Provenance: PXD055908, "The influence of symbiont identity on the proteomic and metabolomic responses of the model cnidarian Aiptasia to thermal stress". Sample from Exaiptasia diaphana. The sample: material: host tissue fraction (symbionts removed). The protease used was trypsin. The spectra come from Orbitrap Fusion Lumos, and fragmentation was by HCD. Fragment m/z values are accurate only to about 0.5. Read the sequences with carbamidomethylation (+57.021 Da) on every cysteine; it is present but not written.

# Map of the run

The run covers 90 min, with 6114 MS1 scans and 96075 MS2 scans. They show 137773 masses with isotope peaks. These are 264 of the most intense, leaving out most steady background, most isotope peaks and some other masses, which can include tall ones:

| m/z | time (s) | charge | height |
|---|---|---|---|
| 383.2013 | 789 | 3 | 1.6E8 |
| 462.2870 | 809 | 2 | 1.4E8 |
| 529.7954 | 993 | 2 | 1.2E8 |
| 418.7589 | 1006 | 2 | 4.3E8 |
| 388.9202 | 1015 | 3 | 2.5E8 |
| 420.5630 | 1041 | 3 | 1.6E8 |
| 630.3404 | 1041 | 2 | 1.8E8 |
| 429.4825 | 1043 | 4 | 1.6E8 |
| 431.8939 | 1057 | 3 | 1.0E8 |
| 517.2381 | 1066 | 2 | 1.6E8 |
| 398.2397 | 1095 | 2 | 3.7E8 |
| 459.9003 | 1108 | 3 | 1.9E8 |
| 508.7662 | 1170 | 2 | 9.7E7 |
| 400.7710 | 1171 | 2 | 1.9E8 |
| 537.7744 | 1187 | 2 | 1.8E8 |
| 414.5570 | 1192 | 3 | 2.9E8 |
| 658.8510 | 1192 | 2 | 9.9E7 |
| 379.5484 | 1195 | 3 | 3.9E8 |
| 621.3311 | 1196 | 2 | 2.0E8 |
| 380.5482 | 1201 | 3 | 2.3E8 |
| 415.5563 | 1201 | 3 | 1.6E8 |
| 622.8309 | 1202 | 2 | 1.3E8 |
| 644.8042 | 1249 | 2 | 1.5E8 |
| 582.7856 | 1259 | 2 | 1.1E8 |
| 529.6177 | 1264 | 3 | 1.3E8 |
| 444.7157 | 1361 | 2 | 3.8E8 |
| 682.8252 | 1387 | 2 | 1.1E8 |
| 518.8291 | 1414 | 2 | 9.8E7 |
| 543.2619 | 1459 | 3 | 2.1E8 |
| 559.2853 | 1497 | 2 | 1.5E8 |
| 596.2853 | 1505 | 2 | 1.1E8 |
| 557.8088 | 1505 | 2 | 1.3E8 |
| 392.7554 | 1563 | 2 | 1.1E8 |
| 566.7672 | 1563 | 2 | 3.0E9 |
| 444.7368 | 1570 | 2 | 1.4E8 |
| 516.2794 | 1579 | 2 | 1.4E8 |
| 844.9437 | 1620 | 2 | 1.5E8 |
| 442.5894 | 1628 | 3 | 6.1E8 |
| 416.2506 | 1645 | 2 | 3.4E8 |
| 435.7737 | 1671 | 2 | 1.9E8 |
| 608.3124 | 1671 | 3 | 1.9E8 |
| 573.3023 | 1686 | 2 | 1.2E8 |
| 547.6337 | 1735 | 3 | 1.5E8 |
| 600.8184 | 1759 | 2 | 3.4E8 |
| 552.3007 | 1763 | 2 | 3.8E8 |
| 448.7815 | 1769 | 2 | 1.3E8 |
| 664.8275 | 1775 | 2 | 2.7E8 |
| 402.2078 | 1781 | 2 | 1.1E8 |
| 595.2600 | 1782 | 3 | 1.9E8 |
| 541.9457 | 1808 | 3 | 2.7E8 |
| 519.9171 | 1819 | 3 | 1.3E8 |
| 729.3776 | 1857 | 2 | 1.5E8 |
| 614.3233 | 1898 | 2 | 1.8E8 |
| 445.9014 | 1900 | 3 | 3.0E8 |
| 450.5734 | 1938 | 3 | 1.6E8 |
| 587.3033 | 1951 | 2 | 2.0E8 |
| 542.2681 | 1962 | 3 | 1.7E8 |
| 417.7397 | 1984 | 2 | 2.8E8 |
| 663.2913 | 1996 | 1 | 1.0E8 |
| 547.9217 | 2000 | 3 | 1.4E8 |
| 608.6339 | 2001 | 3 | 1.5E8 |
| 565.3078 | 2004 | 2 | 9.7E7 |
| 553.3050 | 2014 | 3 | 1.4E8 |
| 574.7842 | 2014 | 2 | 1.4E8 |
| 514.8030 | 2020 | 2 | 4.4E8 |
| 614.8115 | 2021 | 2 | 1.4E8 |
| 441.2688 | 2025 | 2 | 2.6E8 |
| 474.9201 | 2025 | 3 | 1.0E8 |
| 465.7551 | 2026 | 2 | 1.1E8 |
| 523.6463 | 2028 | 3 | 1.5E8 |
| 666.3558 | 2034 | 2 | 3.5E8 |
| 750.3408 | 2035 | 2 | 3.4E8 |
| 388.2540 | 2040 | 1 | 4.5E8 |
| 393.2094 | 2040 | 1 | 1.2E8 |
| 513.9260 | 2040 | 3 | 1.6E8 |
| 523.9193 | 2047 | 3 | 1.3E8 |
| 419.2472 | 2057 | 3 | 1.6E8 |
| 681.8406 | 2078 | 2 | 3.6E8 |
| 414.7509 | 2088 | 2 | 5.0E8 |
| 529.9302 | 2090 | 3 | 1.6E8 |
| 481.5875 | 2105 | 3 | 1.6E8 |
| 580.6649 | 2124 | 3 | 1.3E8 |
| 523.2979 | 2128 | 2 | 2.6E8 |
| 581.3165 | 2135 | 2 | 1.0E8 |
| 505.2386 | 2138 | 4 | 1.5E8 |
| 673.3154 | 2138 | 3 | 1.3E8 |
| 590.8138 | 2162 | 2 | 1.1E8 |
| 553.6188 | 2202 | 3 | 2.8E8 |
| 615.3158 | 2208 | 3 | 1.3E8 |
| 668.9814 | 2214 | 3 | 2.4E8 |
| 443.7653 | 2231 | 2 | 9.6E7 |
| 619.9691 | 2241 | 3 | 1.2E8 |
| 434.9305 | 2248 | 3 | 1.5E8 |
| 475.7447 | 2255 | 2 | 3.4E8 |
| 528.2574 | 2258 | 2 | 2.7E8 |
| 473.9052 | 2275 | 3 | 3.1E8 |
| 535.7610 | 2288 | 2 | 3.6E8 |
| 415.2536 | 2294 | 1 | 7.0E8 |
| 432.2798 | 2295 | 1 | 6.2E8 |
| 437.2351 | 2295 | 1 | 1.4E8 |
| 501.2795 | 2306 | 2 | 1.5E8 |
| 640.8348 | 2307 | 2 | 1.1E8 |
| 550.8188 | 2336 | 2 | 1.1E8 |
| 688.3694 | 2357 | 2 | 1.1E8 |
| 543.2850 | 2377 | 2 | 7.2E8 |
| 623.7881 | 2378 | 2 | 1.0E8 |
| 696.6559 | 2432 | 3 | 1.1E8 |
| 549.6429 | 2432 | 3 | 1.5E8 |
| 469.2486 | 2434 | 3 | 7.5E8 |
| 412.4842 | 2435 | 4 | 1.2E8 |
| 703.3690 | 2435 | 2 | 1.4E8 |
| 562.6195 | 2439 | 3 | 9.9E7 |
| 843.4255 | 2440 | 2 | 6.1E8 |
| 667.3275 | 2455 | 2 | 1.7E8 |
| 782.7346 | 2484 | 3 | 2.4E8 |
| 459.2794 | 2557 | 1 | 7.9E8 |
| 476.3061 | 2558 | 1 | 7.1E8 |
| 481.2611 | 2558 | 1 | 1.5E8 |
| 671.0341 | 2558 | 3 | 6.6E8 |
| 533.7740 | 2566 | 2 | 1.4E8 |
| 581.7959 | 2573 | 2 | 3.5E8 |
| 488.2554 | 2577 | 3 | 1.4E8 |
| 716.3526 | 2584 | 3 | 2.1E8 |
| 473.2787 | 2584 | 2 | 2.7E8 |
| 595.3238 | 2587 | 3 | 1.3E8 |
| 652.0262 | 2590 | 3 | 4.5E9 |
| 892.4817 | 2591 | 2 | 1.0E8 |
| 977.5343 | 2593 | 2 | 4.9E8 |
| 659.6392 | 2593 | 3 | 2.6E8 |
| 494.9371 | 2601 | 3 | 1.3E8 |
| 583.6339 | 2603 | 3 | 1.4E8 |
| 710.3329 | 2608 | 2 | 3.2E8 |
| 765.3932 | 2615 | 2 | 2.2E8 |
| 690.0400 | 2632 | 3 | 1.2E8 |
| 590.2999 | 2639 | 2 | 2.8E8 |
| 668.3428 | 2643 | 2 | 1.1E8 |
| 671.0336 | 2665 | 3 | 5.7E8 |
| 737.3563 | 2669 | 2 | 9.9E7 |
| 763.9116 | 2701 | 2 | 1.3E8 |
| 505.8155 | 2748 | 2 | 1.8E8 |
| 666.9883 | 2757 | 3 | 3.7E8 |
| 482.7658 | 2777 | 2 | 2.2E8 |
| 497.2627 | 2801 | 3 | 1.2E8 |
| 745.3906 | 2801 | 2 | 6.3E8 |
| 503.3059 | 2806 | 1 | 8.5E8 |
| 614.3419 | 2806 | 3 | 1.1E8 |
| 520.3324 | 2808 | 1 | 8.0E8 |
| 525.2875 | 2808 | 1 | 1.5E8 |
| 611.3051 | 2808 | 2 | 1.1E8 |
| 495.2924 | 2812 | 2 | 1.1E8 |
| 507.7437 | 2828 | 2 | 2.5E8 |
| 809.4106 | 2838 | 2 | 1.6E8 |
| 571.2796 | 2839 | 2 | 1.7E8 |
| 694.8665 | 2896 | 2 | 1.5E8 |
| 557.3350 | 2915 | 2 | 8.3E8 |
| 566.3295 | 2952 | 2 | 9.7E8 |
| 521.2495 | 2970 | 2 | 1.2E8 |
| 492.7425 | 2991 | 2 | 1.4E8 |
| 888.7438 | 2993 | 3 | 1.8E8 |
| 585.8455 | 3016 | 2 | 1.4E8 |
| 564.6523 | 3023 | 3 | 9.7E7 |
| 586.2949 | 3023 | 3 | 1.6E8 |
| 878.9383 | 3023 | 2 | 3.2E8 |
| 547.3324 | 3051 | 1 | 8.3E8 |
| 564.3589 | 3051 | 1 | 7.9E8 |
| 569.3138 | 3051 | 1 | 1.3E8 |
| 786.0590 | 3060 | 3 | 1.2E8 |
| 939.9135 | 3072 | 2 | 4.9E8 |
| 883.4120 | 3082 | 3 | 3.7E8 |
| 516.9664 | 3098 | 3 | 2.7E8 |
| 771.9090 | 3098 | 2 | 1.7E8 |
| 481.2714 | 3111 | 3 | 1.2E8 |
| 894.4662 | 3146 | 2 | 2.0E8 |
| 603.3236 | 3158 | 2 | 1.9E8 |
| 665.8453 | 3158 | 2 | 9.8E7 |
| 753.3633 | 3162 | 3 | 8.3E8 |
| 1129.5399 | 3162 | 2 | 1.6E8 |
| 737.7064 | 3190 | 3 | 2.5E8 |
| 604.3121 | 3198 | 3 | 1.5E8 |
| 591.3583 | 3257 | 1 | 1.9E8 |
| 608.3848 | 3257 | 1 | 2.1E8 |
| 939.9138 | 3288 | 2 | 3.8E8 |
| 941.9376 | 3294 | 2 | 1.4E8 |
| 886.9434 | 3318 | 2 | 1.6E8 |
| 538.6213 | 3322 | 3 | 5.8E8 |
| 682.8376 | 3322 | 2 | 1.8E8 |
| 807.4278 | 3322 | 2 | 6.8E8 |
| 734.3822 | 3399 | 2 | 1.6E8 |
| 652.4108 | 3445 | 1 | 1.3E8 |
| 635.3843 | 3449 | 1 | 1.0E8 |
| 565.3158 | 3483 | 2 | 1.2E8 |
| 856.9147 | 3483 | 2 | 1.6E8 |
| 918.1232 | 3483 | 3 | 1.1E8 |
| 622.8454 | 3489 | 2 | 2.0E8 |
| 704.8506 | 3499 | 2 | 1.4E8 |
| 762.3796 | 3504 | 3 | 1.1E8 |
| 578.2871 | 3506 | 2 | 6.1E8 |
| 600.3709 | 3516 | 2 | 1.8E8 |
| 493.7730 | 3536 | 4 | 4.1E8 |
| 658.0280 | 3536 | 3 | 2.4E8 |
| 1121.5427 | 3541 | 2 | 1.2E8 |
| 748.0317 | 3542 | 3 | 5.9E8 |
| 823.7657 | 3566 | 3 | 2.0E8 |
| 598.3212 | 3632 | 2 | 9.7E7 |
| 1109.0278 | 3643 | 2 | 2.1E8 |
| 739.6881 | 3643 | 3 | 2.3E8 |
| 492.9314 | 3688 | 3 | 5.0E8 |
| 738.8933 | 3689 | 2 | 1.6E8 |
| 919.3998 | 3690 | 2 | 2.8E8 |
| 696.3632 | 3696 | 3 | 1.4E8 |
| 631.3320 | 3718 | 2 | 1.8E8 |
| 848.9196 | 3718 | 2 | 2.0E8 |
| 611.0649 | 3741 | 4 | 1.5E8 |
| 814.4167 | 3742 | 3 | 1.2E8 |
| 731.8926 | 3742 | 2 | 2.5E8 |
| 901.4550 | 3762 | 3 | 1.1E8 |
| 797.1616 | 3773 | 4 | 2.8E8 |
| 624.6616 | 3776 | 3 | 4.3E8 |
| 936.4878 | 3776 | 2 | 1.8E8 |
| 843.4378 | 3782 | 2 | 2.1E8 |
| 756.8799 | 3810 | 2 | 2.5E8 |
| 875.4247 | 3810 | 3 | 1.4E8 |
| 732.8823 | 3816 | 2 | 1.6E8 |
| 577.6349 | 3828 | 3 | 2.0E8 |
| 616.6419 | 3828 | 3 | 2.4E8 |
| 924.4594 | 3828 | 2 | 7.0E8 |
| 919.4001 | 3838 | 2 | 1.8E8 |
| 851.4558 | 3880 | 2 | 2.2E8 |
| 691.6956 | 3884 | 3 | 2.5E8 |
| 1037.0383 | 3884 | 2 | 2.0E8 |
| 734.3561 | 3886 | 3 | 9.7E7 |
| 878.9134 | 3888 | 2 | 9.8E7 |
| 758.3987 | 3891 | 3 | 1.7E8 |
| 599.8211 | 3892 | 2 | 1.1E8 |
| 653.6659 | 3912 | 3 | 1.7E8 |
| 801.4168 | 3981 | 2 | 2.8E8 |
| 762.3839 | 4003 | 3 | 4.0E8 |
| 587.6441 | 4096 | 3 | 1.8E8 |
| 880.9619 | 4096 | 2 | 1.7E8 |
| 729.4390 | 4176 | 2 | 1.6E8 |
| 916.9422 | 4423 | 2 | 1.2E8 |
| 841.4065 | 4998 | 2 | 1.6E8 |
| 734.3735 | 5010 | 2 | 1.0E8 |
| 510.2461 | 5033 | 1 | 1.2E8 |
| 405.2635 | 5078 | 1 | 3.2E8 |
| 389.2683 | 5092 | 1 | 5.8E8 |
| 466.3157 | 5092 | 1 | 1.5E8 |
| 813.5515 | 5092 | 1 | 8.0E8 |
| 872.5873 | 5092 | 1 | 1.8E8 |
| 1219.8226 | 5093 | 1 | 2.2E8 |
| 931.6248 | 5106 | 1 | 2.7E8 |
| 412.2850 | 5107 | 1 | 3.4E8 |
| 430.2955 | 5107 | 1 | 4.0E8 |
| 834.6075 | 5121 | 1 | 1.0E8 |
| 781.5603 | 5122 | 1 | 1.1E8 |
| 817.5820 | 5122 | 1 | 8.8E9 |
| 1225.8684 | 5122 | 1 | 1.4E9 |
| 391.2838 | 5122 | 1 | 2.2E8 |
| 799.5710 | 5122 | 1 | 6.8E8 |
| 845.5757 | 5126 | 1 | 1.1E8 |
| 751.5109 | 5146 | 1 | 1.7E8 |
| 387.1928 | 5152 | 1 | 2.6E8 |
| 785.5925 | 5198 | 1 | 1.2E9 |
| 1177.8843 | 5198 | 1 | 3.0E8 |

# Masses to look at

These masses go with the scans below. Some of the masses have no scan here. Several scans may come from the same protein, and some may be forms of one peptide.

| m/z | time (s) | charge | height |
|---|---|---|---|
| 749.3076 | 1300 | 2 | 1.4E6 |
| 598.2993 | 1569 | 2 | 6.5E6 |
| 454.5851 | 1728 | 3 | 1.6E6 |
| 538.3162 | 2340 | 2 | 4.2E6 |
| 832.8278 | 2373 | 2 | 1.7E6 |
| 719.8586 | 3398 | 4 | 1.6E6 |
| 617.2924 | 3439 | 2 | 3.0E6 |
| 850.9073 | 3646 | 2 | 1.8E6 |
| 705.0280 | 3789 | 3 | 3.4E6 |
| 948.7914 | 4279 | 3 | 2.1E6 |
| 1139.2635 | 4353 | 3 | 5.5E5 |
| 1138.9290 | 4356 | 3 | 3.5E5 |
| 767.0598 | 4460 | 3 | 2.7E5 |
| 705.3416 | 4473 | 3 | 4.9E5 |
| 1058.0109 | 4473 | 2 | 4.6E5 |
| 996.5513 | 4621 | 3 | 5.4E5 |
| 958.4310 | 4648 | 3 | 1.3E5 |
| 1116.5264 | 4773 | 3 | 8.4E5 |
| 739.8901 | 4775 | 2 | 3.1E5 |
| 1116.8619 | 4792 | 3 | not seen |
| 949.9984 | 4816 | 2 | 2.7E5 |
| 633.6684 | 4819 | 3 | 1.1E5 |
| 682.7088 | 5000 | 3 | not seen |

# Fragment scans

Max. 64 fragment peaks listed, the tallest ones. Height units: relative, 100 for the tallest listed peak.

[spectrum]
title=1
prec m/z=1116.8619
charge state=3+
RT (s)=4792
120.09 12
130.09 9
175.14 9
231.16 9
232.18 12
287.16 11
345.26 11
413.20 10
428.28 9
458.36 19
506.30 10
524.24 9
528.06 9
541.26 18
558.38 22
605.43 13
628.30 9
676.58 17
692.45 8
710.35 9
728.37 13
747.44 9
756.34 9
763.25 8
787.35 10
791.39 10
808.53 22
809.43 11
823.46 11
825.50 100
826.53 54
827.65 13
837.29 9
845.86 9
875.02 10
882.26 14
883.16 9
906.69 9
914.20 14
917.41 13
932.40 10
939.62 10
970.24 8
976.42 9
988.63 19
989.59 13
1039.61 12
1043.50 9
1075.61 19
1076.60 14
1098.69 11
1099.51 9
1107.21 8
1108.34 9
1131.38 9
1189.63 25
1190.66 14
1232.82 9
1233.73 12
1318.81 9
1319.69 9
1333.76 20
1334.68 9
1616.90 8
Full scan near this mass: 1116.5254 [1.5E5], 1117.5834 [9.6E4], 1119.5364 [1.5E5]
Interpreted peaks: 175.14 -> y1, 232.18 -> y2, 345.26 -> y3, 558.38 -> y5, 825.50 -> y8, 988.63 -> y9, 1075.61 -> y10, 1189.63 -> y11, 882.26 -> y16^2, 506.30 -> b4, 710.35 -> b6, 823.46 -> b7, 1039.61 -> b9, 231.16 -> b2-H2O, 728.37 -> y7 or b12^2, 808.53 -> y15^2 or y8-NH3, 120.09 -> imm F, 826.53 -> y8+i, 989.59 -> y9+i, 1076.60 -> y10+i, 1190.66 -> y11+i
ID: TFQEFGLDTWTEEFPSNQNSYPGINVIGR as its M+2 isotope 95%
From: CUB domain-containing protein (A0A913YHE8)

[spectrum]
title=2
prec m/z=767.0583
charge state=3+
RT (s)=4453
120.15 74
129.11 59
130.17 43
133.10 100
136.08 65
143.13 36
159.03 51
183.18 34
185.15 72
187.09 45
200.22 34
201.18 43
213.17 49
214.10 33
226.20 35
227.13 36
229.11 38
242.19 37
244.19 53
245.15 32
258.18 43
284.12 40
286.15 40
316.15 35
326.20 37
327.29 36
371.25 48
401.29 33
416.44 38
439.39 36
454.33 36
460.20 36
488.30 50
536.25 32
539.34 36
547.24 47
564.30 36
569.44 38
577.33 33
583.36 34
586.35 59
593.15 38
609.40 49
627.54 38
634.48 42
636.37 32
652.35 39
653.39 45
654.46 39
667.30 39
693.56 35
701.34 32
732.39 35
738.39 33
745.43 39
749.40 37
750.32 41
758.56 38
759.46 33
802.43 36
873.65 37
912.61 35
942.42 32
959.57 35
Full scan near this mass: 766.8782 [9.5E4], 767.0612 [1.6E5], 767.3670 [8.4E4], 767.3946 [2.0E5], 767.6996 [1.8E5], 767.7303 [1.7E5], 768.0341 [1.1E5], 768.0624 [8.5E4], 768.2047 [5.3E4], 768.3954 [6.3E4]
Interpreted peaks: no assignments
ID: no peptide assigned

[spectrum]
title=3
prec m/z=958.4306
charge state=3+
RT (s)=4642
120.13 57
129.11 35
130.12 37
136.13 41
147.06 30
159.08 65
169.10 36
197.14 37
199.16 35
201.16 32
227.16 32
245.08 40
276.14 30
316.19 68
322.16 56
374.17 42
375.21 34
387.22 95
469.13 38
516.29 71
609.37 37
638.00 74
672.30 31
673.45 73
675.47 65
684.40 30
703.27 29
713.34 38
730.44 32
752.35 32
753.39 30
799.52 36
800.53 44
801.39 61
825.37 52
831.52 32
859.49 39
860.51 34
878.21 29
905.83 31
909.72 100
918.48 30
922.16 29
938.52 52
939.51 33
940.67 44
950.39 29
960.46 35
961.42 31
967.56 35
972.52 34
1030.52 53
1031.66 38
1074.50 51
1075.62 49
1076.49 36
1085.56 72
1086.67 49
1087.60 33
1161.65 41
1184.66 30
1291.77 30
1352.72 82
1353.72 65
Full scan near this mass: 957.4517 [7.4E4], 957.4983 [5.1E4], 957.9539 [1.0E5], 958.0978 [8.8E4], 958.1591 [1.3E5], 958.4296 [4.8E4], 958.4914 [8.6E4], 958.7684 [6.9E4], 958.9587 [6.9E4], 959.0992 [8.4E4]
Interpreted peaks: 322.16 -> y2, 609.37 -> y5, 825.37 -> y7, 938.52 -> y8, 1085.56 -> y9, 1184.66 -> y10, 1352.72 -> y12, 922.16 -> y16^2, 672.30 -> b6, 972.52 -> b8, 878.21 -> y15-H2O^2, 120.13 -> imm F, 159.08 -> imm W, 939.51 -> y8+i, 1086.67 -> y9+i, 1353.72 -> y12+i
ID: SDHANFWNGAM[Oxidation]SWPAVFITDTADFR as its M+1 isotope 90%
From: CUB domain-containing protein (A0A913YHE8)

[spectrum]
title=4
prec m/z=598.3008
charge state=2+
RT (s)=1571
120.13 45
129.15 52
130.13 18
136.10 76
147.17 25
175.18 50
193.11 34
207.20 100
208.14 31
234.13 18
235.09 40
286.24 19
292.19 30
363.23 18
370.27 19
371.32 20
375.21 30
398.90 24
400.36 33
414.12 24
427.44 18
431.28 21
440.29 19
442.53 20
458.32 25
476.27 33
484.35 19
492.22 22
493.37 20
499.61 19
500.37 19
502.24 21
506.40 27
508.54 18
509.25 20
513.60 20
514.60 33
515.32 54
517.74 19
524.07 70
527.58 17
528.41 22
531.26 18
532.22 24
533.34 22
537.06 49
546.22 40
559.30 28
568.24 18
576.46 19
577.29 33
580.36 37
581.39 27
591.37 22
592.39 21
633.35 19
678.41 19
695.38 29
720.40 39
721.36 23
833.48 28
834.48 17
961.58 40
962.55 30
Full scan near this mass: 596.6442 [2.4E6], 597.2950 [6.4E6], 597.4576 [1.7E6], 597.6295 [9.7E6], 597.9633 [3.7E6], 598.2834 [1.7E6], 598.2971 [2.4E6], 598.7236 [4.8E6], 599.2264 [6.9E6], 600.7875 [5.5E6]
Interpreted peaks: 175.18 -> y1, 492.22 -> y4, 591.37 -> y5, 720.40 -> y6, 833.48 -> y7, 961.58 -> y9, 235.09 -> b2, 292.19 -> b3, 363.23 -> b4, 476.27 -> b5, 458.32 -> b5-H2O, 207.20 -> a2, 721.36 -> y6+i, 834.48 -> y7+i, 962.55 -> y9+i
ID: YAGAIEVTESR 99%
From: PID domain-containing protein (A0A913Y9R2)

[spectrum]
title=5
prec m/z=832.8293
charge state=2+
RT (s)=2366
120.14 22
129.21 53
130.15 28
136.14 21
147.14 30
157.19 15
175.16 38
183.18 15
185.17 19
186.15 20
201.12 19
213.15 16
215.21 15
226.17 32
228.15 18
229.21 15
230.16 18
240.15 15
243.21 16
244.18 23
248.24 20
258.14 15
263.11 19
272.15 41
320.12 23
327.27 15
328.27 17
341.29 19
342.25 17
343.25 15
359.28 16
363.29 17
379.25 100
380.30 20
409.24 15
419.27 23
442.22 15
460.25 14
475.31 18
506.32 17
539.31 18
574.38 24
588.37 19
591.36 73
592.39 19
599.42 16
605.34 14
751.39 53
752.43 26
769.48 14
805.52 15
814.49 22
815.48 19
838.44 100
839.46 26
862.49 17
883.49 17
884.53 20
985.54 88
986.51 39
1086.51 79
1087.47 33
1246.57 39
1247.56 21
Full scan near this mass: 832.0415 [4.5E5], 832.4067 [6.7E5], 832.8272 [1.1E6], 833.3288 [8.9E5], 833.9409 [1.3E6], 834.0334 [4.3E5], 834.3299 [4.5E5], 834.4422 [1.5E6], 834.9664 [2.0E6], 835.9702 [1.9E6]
Interpreted peaks: 175.16 -> y1, 379.25 -> y3, 591.36 -> y5, 751.39 -> y6, 838.44 -> y7, 985.54 -> y8, 1086.51 -> y9, 1246.57 -> y10, 157.19 -> b2, 272.15 -> b3, 419.27 -> b4, 129.21 -> a2, 244.18 -> a3, 120.14 -> imm F, 380.30 -> y3+i, 592.39 -> y5+i, 752.43 -> y6+i, 839.46 -> y7+i, 986.51 -> y8+i, 1087.47 -> y9+i, 1247.56 -> y10+i
ID: VGDM[Oxidation]CTFSCPDGFR 99%
From: Uncharacterized protein (A0A913WWJ9)

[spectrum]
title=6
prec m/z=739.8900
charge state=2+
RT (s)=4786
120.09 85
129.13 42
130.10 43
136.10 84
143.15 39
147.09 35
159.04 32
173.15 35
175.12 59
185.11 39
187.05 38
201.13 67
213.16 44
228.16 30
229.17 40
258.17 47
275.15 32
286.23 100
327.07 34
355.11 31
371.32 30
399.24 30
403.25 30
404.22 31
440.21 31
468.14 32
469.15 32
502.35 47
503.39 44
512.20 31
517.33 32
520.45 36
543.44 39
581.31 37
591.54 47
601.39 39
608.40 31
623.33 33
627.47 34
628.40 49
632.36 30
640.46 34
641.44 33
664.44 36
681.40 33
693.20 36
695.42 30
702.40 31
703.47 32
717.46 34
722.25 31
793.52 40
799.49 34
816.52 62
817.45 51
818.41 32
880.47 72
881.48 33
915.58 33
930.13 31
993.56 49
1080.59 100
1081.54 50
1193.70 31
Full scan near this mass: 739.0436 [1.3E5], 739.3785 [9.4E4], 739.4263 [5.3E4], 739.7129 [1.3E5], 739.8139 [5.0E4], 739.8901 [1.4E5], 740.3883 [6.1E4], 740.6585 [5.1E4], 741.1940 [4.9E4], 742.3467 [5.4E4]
Interpreted peaks: 147.09 -> y1, 275.15 -> y3, 404.22 -> y4, 517.33 -> y5, 664.44 -> y6, 793.52 -> y7, 880.47 -> y8, 993.56 -> y9, 1080.59 -> y10, 1193.70 -> y11, 173.15 -> b2, 286.23 -> b3, 399.24 -> b4, 129.13 -> y1-H2O, 581.31 -> b6-H2O, 258.17 -> a3, 120.09 -> imm F, 881.48 -> y8+i, 1081.54 -> y10+i
ID: DGLLSLSEFLEGAK 99%
From: EF-hand domain-containing protein (A0A913YLS4)

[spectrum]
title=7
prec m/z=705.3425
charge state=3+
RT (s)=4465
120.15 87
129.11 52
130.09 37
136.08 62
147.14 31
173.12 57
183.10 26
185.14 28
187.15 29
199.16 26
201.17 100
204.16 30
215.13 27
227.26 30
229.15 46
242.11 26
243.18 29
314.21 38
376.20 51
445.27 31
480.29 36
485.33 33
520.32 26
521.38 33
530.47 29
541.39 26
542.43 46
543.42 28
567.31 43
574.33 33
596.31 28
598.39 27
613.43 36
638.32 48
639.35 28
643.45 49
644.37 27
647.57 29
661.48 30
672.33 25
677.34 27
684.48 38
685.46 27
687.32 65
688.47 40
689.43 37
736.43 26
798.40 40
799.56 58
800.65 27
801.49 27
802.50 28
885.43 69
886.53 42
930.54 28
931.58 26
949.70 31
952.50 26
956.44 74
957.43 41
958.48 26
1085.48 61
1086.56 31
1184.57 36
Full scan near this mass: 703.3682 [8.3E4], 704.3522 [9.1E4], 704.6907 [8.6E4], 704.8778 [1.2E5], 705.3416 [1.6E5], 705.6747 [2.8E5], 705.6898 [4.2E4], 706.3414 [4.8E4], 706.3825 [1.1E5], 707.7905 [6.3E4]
Interpreted peaks: 147.14 -> y1, 204.16 -> y2, 480.29 -> y4, 567.31 -> y5, 638.32 -> y6, 798.40 -> y7, 885.43 -> y8, 956.44 -> y9, 1085.48 -> y10, 1184.57 -> y11, 201.17 -> b2, 314.21 -> b3, 802.50 -> b7, 930.54 -> b8, 129.11 -> y1-H2O, 187.15 -> y2-NH3, 183.10 -> b2-H2O, 173.12 -> a2, 120.15 -> imm F, 886.53 -> y8+i, 957.43 -> y9+i, 1086.56 -> y10+i
ID: AELFDLLQVEASCASFEGK 99%
From: EF-hand domain-containing protein (A0A913XKH3)

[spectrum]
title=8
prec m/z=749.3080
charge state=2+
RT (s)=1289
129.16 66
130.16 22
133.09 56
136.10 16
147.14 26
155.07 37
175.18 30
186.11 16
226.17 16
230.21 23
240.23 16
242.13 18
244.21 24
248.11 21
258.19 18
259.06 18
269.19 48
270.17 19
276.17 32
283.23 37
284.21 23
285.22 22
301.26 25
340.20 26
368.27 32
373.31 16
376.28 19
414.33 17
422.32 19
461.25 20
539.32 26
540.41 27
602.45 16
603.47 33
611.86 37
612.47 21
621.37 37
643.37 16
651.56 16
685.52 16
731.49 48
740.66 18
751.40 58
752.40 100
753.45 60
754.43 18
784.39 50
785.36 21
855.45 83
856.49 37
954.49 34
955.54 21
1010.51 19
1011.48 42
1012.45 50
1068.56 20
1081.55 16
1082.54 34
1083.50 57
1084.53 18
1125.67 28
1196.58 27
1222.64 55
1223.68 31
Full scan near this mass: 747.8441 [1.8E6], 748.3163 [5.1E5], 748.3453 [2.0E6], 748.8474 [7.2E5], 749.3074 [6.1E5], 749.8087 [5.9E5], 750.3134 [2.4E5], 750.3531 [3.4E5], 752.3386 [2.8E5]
Interpreted peaks: 147.14 -> y1, 461.25 -> y4, 621.37 -> y5, 784.39 -> y6, 855.45 -> y7, 954.49 -> y8, 1068.56 -> y9, 1125.67 -> y10, 1222.64 -> y11, 611.86 -> y11^2, 643.37 -> b6, 129.16 -> y1-H2O, 248.11 -> a2, 258.19 -> y2-H2O or b2-H2O, 276.17 -> b2 or y2, 373.31 -> b3 or y3-NH3, 740.66 -> parent-H2O^2, 136.10 -> imm Y, 785.36 -> y6+i, 856.49 -> y7+i, 955.54 -> y8+i, 1223.68 -> y11+i
ID: DCPGNVAYCANEK 99%
From: CUB domain-containing protein (A0A913YHE8)

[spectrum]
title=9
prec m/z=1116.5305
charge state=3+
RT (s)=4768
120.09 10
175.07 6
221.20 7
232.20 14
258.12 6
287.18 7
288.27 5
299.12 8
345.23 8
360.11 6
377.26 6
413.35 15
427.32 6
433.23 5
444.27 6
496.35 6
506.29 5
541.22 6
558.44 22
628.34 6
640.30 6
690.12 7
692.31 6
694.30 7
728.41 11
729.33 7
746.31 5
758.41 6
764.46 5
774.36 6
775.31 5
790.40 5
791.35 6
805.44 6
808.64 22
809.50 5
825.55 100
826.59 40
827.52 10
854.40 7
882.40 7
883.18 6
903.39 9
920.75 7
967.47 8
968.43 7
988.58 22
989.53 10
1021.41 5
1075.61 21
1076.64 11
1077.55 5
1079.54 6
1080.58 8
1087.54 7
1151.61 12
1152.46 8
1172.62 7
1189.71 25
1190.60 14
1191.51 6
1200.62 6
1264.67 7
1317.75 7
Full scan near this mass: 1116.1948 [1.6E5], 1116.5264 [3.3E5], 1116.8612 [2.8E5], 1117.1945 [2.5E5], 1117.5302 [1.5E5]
Interpreted peaks: 175.07 -> y1, 232.20 -> y2, 345.23 -> y3, 444.27 -> y4, 558.44 -> y5, 728.41 -> y7, 825.55 -> y8, 413.35 -> y8^2, 988.58 -> y9, 1075.61 -> y10, 1189.71 -> y11, 1317.75 -> y12, 808.64 -> y15^2, 377.26 -> b3, 506.29 -> b4, 1079.54 -> b18^2, 427.32 -> y4-NH3, 1172.62 -> y11-NH3, 692.31 -> b6-H2O, 805.44 -> b7-H2O, 221.20 -> a2, 120.09 -> imm F, 729.33 -> y7+i, 826.59 -> y8+i, 989.53 -> y9+i, 1076.64 -> y10+i, 1190.60 -> y11+i
ID: TFQEFGLDTWTEEFPSNQNSYPGINVIGR as its M+1 isotope 95%
From: CUB domain-containing protein (A0A913YHE8)

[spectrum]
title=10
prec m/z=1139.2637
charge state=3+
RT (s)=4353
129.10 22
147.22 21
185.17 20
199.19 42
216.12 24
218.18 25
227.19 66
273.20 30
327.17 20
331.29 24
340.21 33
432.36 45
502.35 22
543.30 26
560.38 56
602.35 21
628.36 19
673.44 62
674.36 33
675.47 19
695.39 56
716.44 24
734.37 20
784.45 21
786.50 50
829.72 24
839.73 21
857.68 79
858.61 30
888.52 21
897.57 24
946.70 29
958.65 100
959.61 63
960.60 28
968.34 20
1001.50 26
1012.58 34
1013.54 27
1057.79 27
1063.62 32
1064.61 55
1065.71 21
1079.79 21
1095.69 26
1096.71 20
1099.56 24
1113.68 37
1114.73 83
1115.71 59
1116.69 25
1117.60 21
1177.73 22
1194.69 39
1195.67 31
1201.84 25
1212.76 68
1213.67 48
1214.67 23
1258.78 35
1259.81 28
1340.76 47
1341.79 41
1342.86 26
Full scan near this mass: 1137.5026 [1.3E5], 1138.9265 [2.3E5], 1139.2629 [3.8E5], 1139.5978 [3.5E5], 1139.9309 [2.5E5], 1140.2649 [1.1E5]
Interpreted peaks: 147.22 -> y1, 218.18 -> y2, 331.29 -> y3, 432.36 -> y4, 560.38 -> y5, 673.44 -> y6, 786.50 -> y7, 958.65 -> y9, 1057.79 -> y10, 1114.73 -> y11, 1201.84 -> y12, 1258.78 -> y13, 1063.62 -> y31^3, 227.19 -> b2, 340.21 -> b3, 734.37 -> b7, 897.57 -> b8, 1012.58 -> b9, 1113.68 -> b10, 1212.76 -> b11, 1340.76 -> b12, 129.10 -> y1-H2O, 543.30 -> y5-NH3, 716.44 -> b7-H2O, 1194.69 -> b11-H2O, 199.19 -> a2, 857.68 -> b16^2 or y8, 674.36 -> y6+i, 959.61 -> y9+i, 1013.54 -> b9+i, 1115.71 -> y11+i, 1195.67 -> b11-H2O+i, 1213.67 -> b11+i, 1341.79 -> b12+i
ID: ILIIGSHYDTVQTTNGVDDNGSGVTALLQTLAK as its M+1 isotope 95%
From: CUB domain-containing protein (A0A913YHE8)

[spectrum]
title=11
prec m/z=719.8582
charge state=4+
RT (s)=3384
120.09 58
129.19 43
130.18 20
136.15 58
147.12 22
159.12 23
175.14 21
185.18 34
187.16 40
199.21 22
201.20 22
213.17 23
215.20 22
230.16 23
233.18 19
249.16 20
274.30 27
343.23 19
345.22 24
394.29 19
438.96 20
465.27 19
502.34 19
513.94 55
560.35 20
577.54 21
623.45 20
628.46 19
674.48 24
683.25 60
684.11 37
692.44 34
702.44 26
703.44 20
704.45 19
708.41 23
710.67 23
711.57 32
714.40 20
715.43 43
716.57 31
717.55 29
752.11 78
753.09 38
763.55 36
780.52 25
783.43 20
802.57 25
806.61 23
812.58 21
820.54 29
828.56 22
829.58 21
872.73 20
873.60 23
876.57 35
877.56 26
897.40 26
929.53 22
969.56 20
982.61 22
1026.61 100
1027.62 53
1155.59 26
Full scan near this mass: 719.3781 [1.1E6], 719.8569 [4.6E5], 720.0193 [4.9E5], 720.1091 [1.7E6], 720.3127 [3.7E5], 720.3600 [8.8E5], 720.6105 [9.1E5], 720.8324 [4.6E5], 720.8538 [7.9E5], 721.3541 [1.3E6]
Interpreted peaks: no assignments
ID: no reliable match

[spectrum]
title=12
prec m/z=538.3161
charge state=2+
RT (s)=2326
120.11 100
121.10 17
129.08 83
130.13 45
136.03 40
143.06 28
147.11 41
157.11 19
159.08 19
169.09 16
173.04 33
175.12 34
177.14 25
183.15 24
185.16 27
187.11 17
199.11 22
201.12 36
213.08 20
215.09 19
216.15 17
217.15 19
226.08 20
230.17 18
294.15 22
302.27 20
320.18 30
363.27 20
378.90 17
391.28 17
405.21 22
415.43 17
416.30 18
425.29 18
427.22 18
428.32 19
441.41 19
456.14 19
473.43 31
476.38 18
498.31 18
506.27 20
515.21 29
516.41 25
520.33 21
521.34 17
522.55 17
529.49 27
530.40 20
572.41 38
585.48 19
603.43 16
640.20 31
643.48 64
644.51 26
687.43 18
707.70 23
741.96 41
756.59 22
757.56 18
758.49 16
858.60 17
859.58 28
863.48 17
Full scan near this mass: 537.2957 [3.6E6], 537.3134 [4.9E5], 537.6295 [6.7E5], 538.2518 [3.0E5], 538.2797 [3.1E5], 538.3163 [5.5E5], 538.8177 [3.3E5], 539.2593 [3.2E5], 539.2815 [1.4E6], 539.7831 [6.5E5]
Interpreted peaks: 147.11 -> y1, 473.43 -> y4, 572.41 -> y5, 643.48 -> y6, 756.59 -> y7, 378.90 -> y7^2, 173.04 -> b2, 320.18 -> b3, 603.43 -> b6, 129.08 -> y1-H2O, 405.21 -> a4, 529.49 -> parent-H2O^2, 120.11 -> imm F, 644.51 -> y6+i
ID: GDFLAVIGRK 99%
From: CUB domain-containing protein (A0A913YHE8)

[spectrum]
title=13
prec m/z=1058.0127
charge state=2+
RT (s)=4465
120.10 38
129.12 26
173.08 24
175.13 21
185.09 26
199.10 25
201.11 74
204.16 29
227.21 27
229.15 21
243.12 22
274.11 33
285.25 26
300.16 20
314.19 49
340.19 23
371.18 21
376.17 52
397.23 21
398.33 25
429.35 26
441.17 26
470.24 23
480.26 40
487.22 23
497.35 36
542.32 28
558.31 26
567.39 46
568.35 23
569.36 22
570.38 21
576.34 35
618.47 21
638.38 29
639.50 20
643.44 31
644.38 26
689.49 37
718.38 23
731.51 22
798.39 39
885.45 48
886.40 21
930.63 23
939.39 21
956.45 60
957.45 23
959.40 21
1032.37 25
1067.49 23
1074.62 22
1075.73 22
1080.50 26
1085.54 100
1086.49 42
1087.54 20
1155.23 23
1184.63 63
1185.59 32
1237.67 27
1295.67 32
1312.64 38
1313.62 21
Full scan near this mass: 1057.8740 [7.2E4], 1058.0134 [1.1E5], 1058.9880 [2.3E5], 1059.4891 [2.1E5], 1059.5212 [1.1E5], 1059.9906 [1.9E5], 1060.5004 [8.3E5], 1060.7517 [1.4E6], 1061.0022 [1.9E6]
Interpreted peaks: 204.16 -> y2, 480.26 -> y4, 567.39 -> y5, 638.38 -> y6, 798.39 -> y7, 885.45 -> y8, 956.45 -> y9, 1085.54 -> y10, 1184.63 -> y11, 1312.64 -> y12, 201.11 -> b2, 314.19 -> b3, 576.34 -> b5, 689.49 -> b6, 930.63 -> b8, 129.12 -> y1-H2O, 1067.49 -> y10-H2O, 558.31 -> b5-H2O, 173.08 -> a2, 120.10 -> imm F, 568.35 -> y5+i, 886.40 -> y8+i, 957.45 -> y9+i, 1086.49 -> y10+i, 1185.59 -> y11+i, 1313.62 -> y12+i
ID: AELFDLLQVEASCASFEGK as its M+1 isotope 99%
From: EF-hand domain-containing protein (A0A913XKH3)

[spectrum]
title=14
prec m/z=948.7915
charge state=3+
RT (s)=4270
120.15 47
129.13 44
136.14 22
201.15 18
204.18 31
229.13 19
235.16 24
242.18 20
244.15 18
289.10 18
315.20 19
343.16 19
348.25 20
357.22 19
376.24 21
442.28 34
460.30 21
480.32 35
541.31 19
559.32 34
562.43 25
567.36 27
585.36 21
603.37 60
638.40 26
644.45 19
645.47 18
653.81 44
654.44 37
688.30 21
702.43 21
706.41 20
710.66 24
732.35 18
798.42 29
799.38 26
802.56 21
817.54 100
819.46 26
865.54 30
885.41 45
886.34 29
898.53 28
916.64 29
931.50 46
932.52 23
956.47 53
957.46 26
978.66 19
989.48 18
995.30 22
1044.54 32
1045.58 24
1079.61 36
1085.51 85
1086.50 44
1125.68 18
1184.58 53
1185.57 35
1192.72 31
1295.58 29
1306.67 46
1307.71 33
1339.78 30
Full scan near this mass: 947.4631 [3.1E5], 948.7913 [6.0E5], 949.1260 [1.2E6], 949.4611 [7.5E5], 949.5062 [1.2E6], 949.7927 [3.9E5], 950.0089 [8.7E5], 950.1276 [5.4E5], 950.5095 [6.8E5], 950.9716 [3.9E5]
Compared with scan 7, this peptide measures about 730.35 Da heavier. The peaks in common include that scan's y4, y5, y6, y7, y8, y9, y10 and y11. Shifted by that mass: that scan's b2 to 931.50 (b9 here), b3 to 1044.54 (b10 here).
Interpreted peaks: 204.18 -> y2, 480.32 -> y4, 567.36 -> y5, 638.40 -> y6, 798.42 -> y7, 885.41 -> y8, 956.47 -> y9, 1085.51 -> y10, 1184.58 -> y11, 603.37 -> b6, 802.56 -> b8, 931.50 -> b9, 1044.54 -> b10, 1306.67 -> b12, 653.81 -> b12^2, 710.66 -> b13^2, 129.13 -> y1-H2O, 315.20 -> y3-H2O, 1295.58 -> y12-NH3, 357.22 -> b4-H2O, 585.36 -> b6-H2O, 460.30 -> a5, 120.15 -> imm F, 886.34 -> y8+i, 932.52 -> b9+i, 1045.58 -> b10+i, 1086.50 -> y10+i, 1185.57 -> y11+i, 1307.71 -> b12+i
ID: STEGLDKAELFDLLQVEASCASFEGK 99%
From: EF-hand domain-containing protein (A0A913XKH3)

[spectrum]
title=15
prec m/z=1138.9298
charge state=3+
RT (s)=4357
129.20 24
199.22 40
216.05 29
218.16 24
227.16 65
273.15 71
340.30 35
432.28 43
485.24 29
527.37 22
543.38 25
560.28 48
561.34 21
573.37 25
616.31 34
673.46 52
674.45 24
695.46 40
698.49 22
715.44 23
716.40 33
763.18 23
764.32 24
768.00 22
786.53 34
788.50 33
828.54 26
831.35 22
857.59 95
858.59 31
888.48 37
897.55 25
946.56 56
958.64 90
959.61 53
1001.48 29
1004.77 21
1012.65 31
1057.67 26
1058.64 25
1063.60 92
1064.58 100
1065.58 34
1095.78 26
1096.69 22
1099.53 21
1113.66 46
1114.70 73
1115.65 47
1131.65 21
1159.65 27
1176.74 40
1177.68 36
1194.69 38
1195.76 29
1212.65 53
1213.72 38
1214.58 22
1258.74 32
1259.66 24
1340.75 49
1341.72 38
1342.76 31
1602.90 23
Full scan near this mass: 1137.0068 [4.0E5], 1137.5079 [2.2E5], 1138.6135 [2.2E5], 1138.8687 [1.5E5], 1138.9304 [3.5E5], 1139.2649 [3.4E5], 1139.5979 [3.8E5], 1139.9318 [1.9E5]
Interpreted peaks: 218.16 -> y2, 432.28 -> y4, 560.28 -> y5, 673.46 -> y6, 786.53 -> y7, 857.59 -> y8, 958.64 -> y9, 1057.67 -> y10, 1114.70 -> y11, 1258.74 -> y13, 1602.90 -> y16, 1063.60 -> y31^3, 227.16 -> b2, 340.30 -> b3, 897.55 -> b8, 1012.65 -> b9, 1113.66 -> b10, 1212.65 -> b11, 1340.75 -> b12, 129.20 -> y1-H2O, 543.38 -> y5-NH3, 1194.69 -> b11-H2O, 199.22 -> a2, 561.34 -> y5+i, 674.45 -> y6+i, 858.59 -> y8+i, 959.61 -> y9+i, 1115.65 -> y11+i, 1195.76 -> b11-H2O+i, 1213.72 -> b11+i, 1341.72 -> b12+i
ID: ILIIGSHYDTVQTTNGVDDNGSGVTALLQTLAK 99%
From: CUB domain-containing protein (A0A913YHE8)

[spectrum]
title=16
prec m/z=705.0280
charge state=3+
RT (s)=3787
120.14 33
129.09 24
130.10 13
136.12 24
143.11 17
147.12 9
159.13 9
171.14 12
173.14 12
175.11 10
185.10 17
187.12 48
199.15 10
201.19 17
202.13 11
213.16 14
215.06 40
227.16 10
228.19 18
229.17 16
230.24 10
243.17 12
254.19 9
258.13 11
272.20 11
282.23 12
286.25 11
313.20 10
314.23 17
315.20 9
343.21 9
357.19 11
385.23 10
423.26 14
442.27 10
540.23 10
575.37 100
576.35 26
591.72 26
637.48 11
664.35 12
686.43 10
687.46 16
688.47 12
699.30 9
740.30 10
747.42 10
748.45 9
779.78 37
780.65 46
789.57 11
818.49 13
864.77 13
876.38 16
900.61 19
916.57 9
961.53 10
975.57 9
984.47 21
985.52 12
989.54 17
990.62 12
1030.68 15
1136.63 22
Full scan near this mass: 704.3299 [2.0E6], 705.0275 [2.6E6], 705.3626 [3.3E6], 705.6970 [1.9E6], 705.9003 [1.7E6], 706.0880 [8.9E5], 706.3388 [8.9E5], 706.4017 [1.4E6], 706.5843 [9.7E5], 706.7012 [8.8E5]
Interpreted peaks: 175.11 -> y1, 575.37 -> y5, 876.38 -> y8, 989.54 -> y9, 1136.63 -> y10, 637.48 -> y11^2, 779.78 -> y14^2, 900.61 -> y17^2, 215.06 -> b2, 314.23 -> b3, 385.23 -> b4, 442.27 -> b5, 818.49 -> b16^2, 187.12 -> a2, 286.25 -> a3, 699.30 -> parent-H2O^3, 120.14 -> imm F, 576.35 -> y5+i, 990.62 -> y9+i
ID: DVVAGIPSTHFLDADPGFVR 99%
From: SGNH hydrolase-type esterase domain-containing protein (A0A913XQH1)

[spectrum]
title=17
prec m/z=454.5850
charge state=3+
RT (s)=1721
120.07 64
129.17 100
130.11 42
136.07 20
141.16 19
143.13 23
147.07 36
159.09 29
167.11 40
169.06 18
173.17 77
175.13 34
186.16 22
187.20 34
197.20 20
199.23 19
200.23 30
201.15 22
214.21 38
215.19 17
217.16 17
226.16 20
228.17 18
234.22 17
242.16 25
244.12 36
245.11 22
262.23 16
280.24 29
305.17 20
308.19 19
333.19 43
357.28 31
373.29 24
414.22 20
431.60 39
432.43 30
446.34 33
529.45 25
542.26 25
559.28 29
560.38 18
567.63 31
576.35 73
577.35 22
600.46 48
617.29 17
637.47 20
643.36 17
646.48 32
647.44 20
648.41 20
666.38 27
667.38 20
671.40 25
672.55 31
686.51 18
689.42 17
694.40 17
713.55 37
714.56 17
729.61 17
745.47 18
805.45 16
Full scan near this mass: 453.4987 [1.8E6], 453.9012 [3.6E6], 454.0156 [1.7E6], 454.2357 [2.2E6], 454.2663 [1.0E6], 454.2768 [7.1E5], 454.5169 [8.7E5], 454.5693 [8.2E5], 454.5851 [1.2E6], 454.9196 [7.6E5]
Interpreted peaks: no assignments
ID: no confident match

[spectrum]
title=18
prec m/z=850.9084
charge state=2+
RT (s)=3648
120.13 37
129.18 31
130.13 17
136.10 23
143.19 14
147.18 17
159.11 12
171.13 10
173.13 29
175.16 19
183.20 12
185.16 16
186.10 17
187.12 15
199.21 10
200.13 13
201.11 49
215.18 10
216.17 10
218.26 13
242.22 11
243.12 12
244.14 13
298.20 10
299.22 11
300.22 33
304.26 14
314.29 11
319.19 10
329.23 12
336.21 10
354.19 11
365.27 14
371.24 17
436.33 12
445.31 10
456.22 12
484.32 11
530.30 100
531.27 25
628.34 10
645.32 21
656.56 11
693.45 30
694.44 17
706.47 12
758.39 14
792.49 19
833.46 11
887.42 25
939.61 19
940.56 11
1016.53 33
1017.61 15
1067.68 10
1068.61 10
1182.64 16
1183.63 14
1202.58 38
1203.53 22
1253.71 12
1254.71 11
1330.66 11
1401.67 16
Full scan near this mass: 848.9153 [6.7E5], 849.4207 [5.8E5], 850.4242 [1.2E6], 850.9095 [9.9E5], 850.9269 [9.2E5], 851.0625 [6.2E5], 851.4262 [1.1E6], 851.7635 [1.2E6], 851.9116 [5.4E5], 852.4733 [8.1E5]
Interpreted peaks: 175.16 -> y1, 304.26 -> y2, 530.30 -> y4, 645.32 -> y5, 758.39 -> y6, 887.42 -> y7, 1016.53 -> y8, 1202.58 -> y9, 1330.66 -> y10, 1401.67 -> y11, 201.11 -> b2, 300.22 -> b3, 371.24 -> b4, 628.34 -> y5-NH3, 183.20 -> b2-H2O, 173.13 -> a2, 159.11 -> imm W, 531.27 -> y4+i, 1017.61 -> y8+i, 1203.53 -> y9+i
ID: SLVAQWEELDPEER 99%
From: EF-hand domain-containing protein (A0A913YLS4)

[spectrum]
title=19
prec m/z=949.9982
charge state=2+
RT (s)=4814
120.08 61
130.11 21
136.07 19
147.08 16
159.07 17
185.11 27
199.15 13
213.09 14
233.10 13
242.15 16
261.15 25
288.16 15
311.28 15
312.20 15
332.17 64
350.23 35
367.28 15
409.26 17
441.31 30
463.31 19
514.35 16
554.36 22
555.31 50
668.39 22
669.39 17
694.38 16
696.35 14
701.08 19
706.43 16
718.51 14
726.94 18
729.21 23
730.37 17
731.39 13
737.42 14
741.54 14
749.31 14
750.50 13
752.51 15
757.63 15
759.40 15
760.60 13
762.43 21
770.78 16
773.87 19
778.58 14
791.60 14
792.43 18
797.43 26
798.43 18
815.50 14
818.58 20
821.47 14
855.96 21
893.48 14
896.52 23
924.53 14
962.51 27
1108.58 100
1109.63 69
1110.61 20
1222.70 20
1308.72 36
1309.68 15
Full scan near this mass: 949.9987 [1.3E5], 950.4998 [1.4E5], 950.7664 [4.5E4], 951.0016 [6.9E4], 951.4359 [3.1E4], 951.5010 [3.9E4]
Interpreted peaks: 147.08 -> y1, 555.31 -> y4, 668.39 -> y5, 797.43 -> y6, 896.52 -> y7, 1108.58 -> y9, 1308.72 -> y11, 350.23 -> b3, 463.31 -> b4, 130.11 -> y1-NH3, 185.11 -> b2-H2O, 332.17 -> b3-H2O, 120.08 -> imm F, 1109.63 -> y9+i, 1309.68 -> y11+i
ID: TTFLQSLPDVEIFNFK 98%
From: Methyltransferase type 11 domain-containing protein (A0A913XJS6)

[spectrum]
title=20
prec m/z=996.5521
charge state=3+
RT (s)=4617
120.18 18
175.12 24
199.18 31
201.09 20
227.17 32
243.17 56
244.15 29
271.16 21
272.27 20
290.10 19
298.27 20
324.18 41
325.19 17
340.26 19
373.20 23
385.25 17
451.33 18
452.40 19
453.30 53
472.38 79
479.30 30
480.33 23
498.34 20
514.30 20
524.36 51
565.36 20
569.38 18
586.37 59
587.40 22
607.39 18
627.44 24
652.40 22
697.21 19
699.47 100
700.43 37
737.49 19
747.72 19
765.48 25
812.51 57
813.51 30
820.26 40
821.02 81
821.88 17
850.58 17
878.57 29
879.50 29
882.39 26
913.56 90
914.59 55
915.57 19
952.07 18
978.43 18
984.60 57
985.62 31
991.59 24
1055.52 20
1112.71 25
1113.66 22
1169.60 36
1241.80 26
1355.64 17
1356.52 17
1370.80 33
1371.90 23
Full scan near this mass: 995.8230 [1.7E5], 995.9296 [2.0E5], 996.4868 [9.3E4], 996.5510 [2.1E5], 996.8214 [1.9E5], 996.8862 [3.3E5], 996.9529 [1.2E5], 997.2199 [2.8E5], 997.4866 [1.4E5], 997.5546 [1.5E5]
Interpreted peaks: 175.12 -> y1, 472.38 -> y4, 586.37 -> y5, 699.47 -> y6, 812.51 -> y7, 913.56 -> y8, 984.60 -> y9, 1112.71 -> y10, 1241.80 -> y11, 1370.80 -> y12, 1055.52 -> y19^2, 227.17 -> b2, 298.27 -> b3, 498.34 -> b5, 652.40 -> b7, 765.48 -> b8, 878.57 -> b9, 991.59 -> b10, 271.16 -> y2-NH3, 569.38 -> y5-NH3, 199.18 -> a2, 737.49 -> a8, 850.58 -> a9, 587.40 -> y5+i, 700.43 -> y6+i, 813.51 -> y7+i, 914.59 -> y8+i, 985.62 -> y9+i, 1113.66 -> y10+i, 1371.90 -> y12+i
ID: IIAEAGPIIIGDNNLIEEQATIINPSLR 99%
From: Dynactin subunit 6 (A0A913XXJ7)

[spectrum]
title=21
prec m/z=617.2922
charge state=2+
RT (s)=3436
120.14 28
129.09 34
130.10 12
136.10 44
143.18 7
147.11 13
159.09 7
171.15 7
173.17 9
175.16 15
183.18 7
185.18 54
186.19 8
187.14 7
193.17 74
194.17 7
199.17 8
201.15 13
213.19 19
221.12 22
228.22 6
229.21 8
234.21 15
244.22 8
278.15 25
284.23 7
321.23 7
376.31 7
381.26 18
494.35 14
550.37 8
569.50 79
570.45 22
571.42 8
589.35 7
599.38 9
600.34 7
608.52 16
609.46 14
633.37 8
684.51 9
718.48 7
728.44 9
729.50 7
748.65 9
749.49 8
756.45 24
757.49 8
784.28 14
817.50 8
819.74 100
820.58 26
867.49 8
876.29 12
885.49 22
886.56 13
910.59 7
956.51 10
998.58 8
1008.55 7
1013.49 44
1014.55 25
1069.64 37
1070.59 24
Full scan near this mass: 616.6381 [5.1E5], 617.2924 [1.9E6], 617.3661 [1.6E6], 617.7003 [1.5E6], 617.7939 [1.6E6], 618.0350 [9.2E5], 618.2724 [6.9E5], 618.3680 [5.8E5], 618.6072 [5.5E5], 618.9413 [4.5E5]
Interpreted peaks: 147.11 -> y1, 234.21 -> y2, 381.26 -> y3, 494.35 -> y4, 756.45 -> y6, 885.49 -> y7, 956.51 -> y8, 1013.49 -> y9, 221.12 -> b2, 278.15 -> b3, 129.09 -> y1-H2O, 867.49 -> y7-H2O, 193.17 -> a2, 321.23 -> a4, 608.52 -> parent-H2O^2, 120.14 -> imm F, 136.10 -> imm Y, 757.49 -> y6+i, 886.56 -> y7+i, 1014.55 -> y9+i
ID: GYGAEFDLFSK 99%
From: Glutathione peroxidase (A0A913XGN7)

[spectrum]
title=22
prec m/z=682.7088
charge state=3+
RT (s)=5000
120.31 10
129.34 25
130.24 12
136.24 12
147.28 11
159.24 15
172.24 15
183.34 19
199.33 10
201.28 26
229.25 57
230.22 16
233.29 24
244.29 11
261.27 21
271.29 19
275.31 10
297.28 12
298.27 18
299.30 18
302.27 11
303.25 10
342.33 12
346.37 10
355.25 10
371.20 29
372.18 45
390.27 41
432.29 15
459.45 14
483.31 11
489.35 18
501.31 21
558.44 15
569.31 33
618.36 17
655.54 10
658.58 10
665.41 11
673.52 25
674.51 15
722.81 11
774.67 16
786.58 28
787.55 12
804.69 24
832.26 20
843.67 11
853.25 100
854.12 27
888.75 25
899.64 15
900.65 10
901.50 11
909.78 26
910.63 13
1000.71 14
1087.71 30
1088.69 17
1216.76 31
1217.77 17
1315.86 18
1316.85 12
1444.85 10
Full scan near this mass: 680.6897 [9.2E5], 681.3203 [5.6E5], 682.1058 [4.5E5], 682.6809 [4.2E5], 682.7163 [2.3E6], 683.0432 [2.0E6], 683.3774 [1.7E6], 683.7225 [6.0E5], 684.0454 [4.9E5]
Interpreted peaks: 147.28 -> y1, 774.67 -> y14^2, 832.26 -> y15^2, 888.75 -> y16^2, 172.24 -> b2, 271.29 -> b3, 355.25 -> y3-H2O, 120.31 -> imm F
ID: NGVLDGSELDGFLKDLILK 90%
From: EF-hand domain-containing protein (A0A913XKH3)

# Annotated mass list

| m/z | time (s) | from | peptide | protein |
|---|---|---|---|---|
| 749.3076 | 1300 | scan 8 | DCPGNVAYCANEK | CUB domain-containing protein (A0A913YHE8) |
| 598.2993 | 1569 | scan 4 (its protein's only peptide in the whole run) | YAGAIEVTESR | PID domain-containing protein (A0A913Y9R2) (rests on one peptide) |
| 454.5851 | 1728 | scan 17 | unassigned | - |
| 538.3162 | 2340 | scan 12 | GDFLAVIGRK | CUB domain-containing protein (A0A913YHE8) |
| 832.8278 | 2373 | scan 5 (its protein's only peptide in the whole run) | VGDM[Oxidation]CTFSCPDGFR | Uncharacterized protein (A0A913WWJ9) (rests on one peptide) |
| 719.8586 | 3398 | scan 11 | unassigned | - |
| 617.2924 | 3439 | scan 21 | GYGAEFDLFSK | Glutathione peroxidase (A0A913XGN7) |
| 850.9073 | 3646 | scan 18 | SLVAQWEELDPEER | EF-hand domain-containing protein (A0A913YLS4) |
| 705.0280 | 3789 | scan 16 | DVVAGIPSTHFLDADPGFVR | SGNH hydrolase-type esterase domain-containing protein (A0A913XQH1) |
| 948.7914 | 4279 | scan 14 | STEGLDKAELFDLLQVEASCASFEGK | EF-hand domain-containing protein (A0A913XKH3) |
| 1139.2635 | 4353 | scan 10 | ILIIGSHYDTVQTTNGVDDNGSGVTALLQTLAK as its M+1 isotope | CUB domain-containing protein (A0A913YHE8) |
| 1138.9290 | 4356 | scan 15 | ILIIGSHYDTVQTTNGVDDNGSGVTALLQTLAK | CUB domain-containing protein (A0A913YHE8) |
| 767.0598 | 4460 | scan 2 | unassigned | - |
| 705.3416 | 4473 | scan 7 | AELFDLLQVEASCASFEGK | EF-hand domain-containing protein (A0A913XKH3) |
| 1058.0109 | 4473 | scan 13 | AELFDLLQVEASCASFEGK as its M+1 isotope | EF-hand domain-containing protein (A0A913XKH3) |
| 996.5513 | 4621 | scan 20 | IIAEAGPIIIGDNNLIEEQATIINPSLR | Dynactin subunit 6 (A0A913XXJ7) |
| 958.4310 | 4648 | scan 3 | SDHANFWNGAM[Oxidation]SWPAVFITDTADFR as its M+1 isotope | CUB domain-containing protein (A0A913YHE8) |
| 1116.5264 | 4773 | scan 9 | TFQEFGLDTWTEEFPSNQNSYPGINVIGR as its M+1 isotope | CUB domain-containing protein (A0A913YHE8) |
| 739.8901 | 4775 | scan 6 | DGLLSLSEFLEGAK | EF-hand domain-containing protein (A0A913YLS4) |
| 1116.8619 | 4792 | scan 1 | TFQEFGLDTWTEEFPSNQNSYPGINVIGR as its M+2 isotope | CUB domain-containing protein (A0A913YHE8) |
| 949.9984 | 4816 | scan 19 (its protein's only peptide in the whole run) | TTFLQSLPDVEIFNFK | Methyltransferase type 11 domain-containing protein (A0A913XJS6) (rests on one peptide) |
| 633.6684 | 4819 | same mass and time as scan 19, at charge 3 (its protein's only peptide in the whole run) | TTFLQSLPDVEIFNFK | Methyltransferase type 11 domain-containing protein (A0A913XJS6) (rests on one peptide) |
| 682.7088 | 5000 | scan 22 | NGVLDGSELDGFLKDLILK | EF-hand domain-containing protein (A0A913XKH3) |

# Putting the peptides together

- Scans 1, 3, 8, 9, 10, 12 and 15: 5 peptides of CUB domain-containing protein (A0A913YHE8). These scans cover residues 55-83, 96-128, 232-241, 290-314 and 357-369 of its 447 residues.
- Scans 6 and 18: 2 peptides of EF-hand domain-containing protein (A0A913YLS4). These scans cover residues 141-154 and 167-180 of its 196 residues.
- Scans 7, 13, 14 and 22: 3 peptides of EF-hand domain-containing protein (A0A913XKH3). These scans cover residues 124-142 and 172-197 of its 270 residues.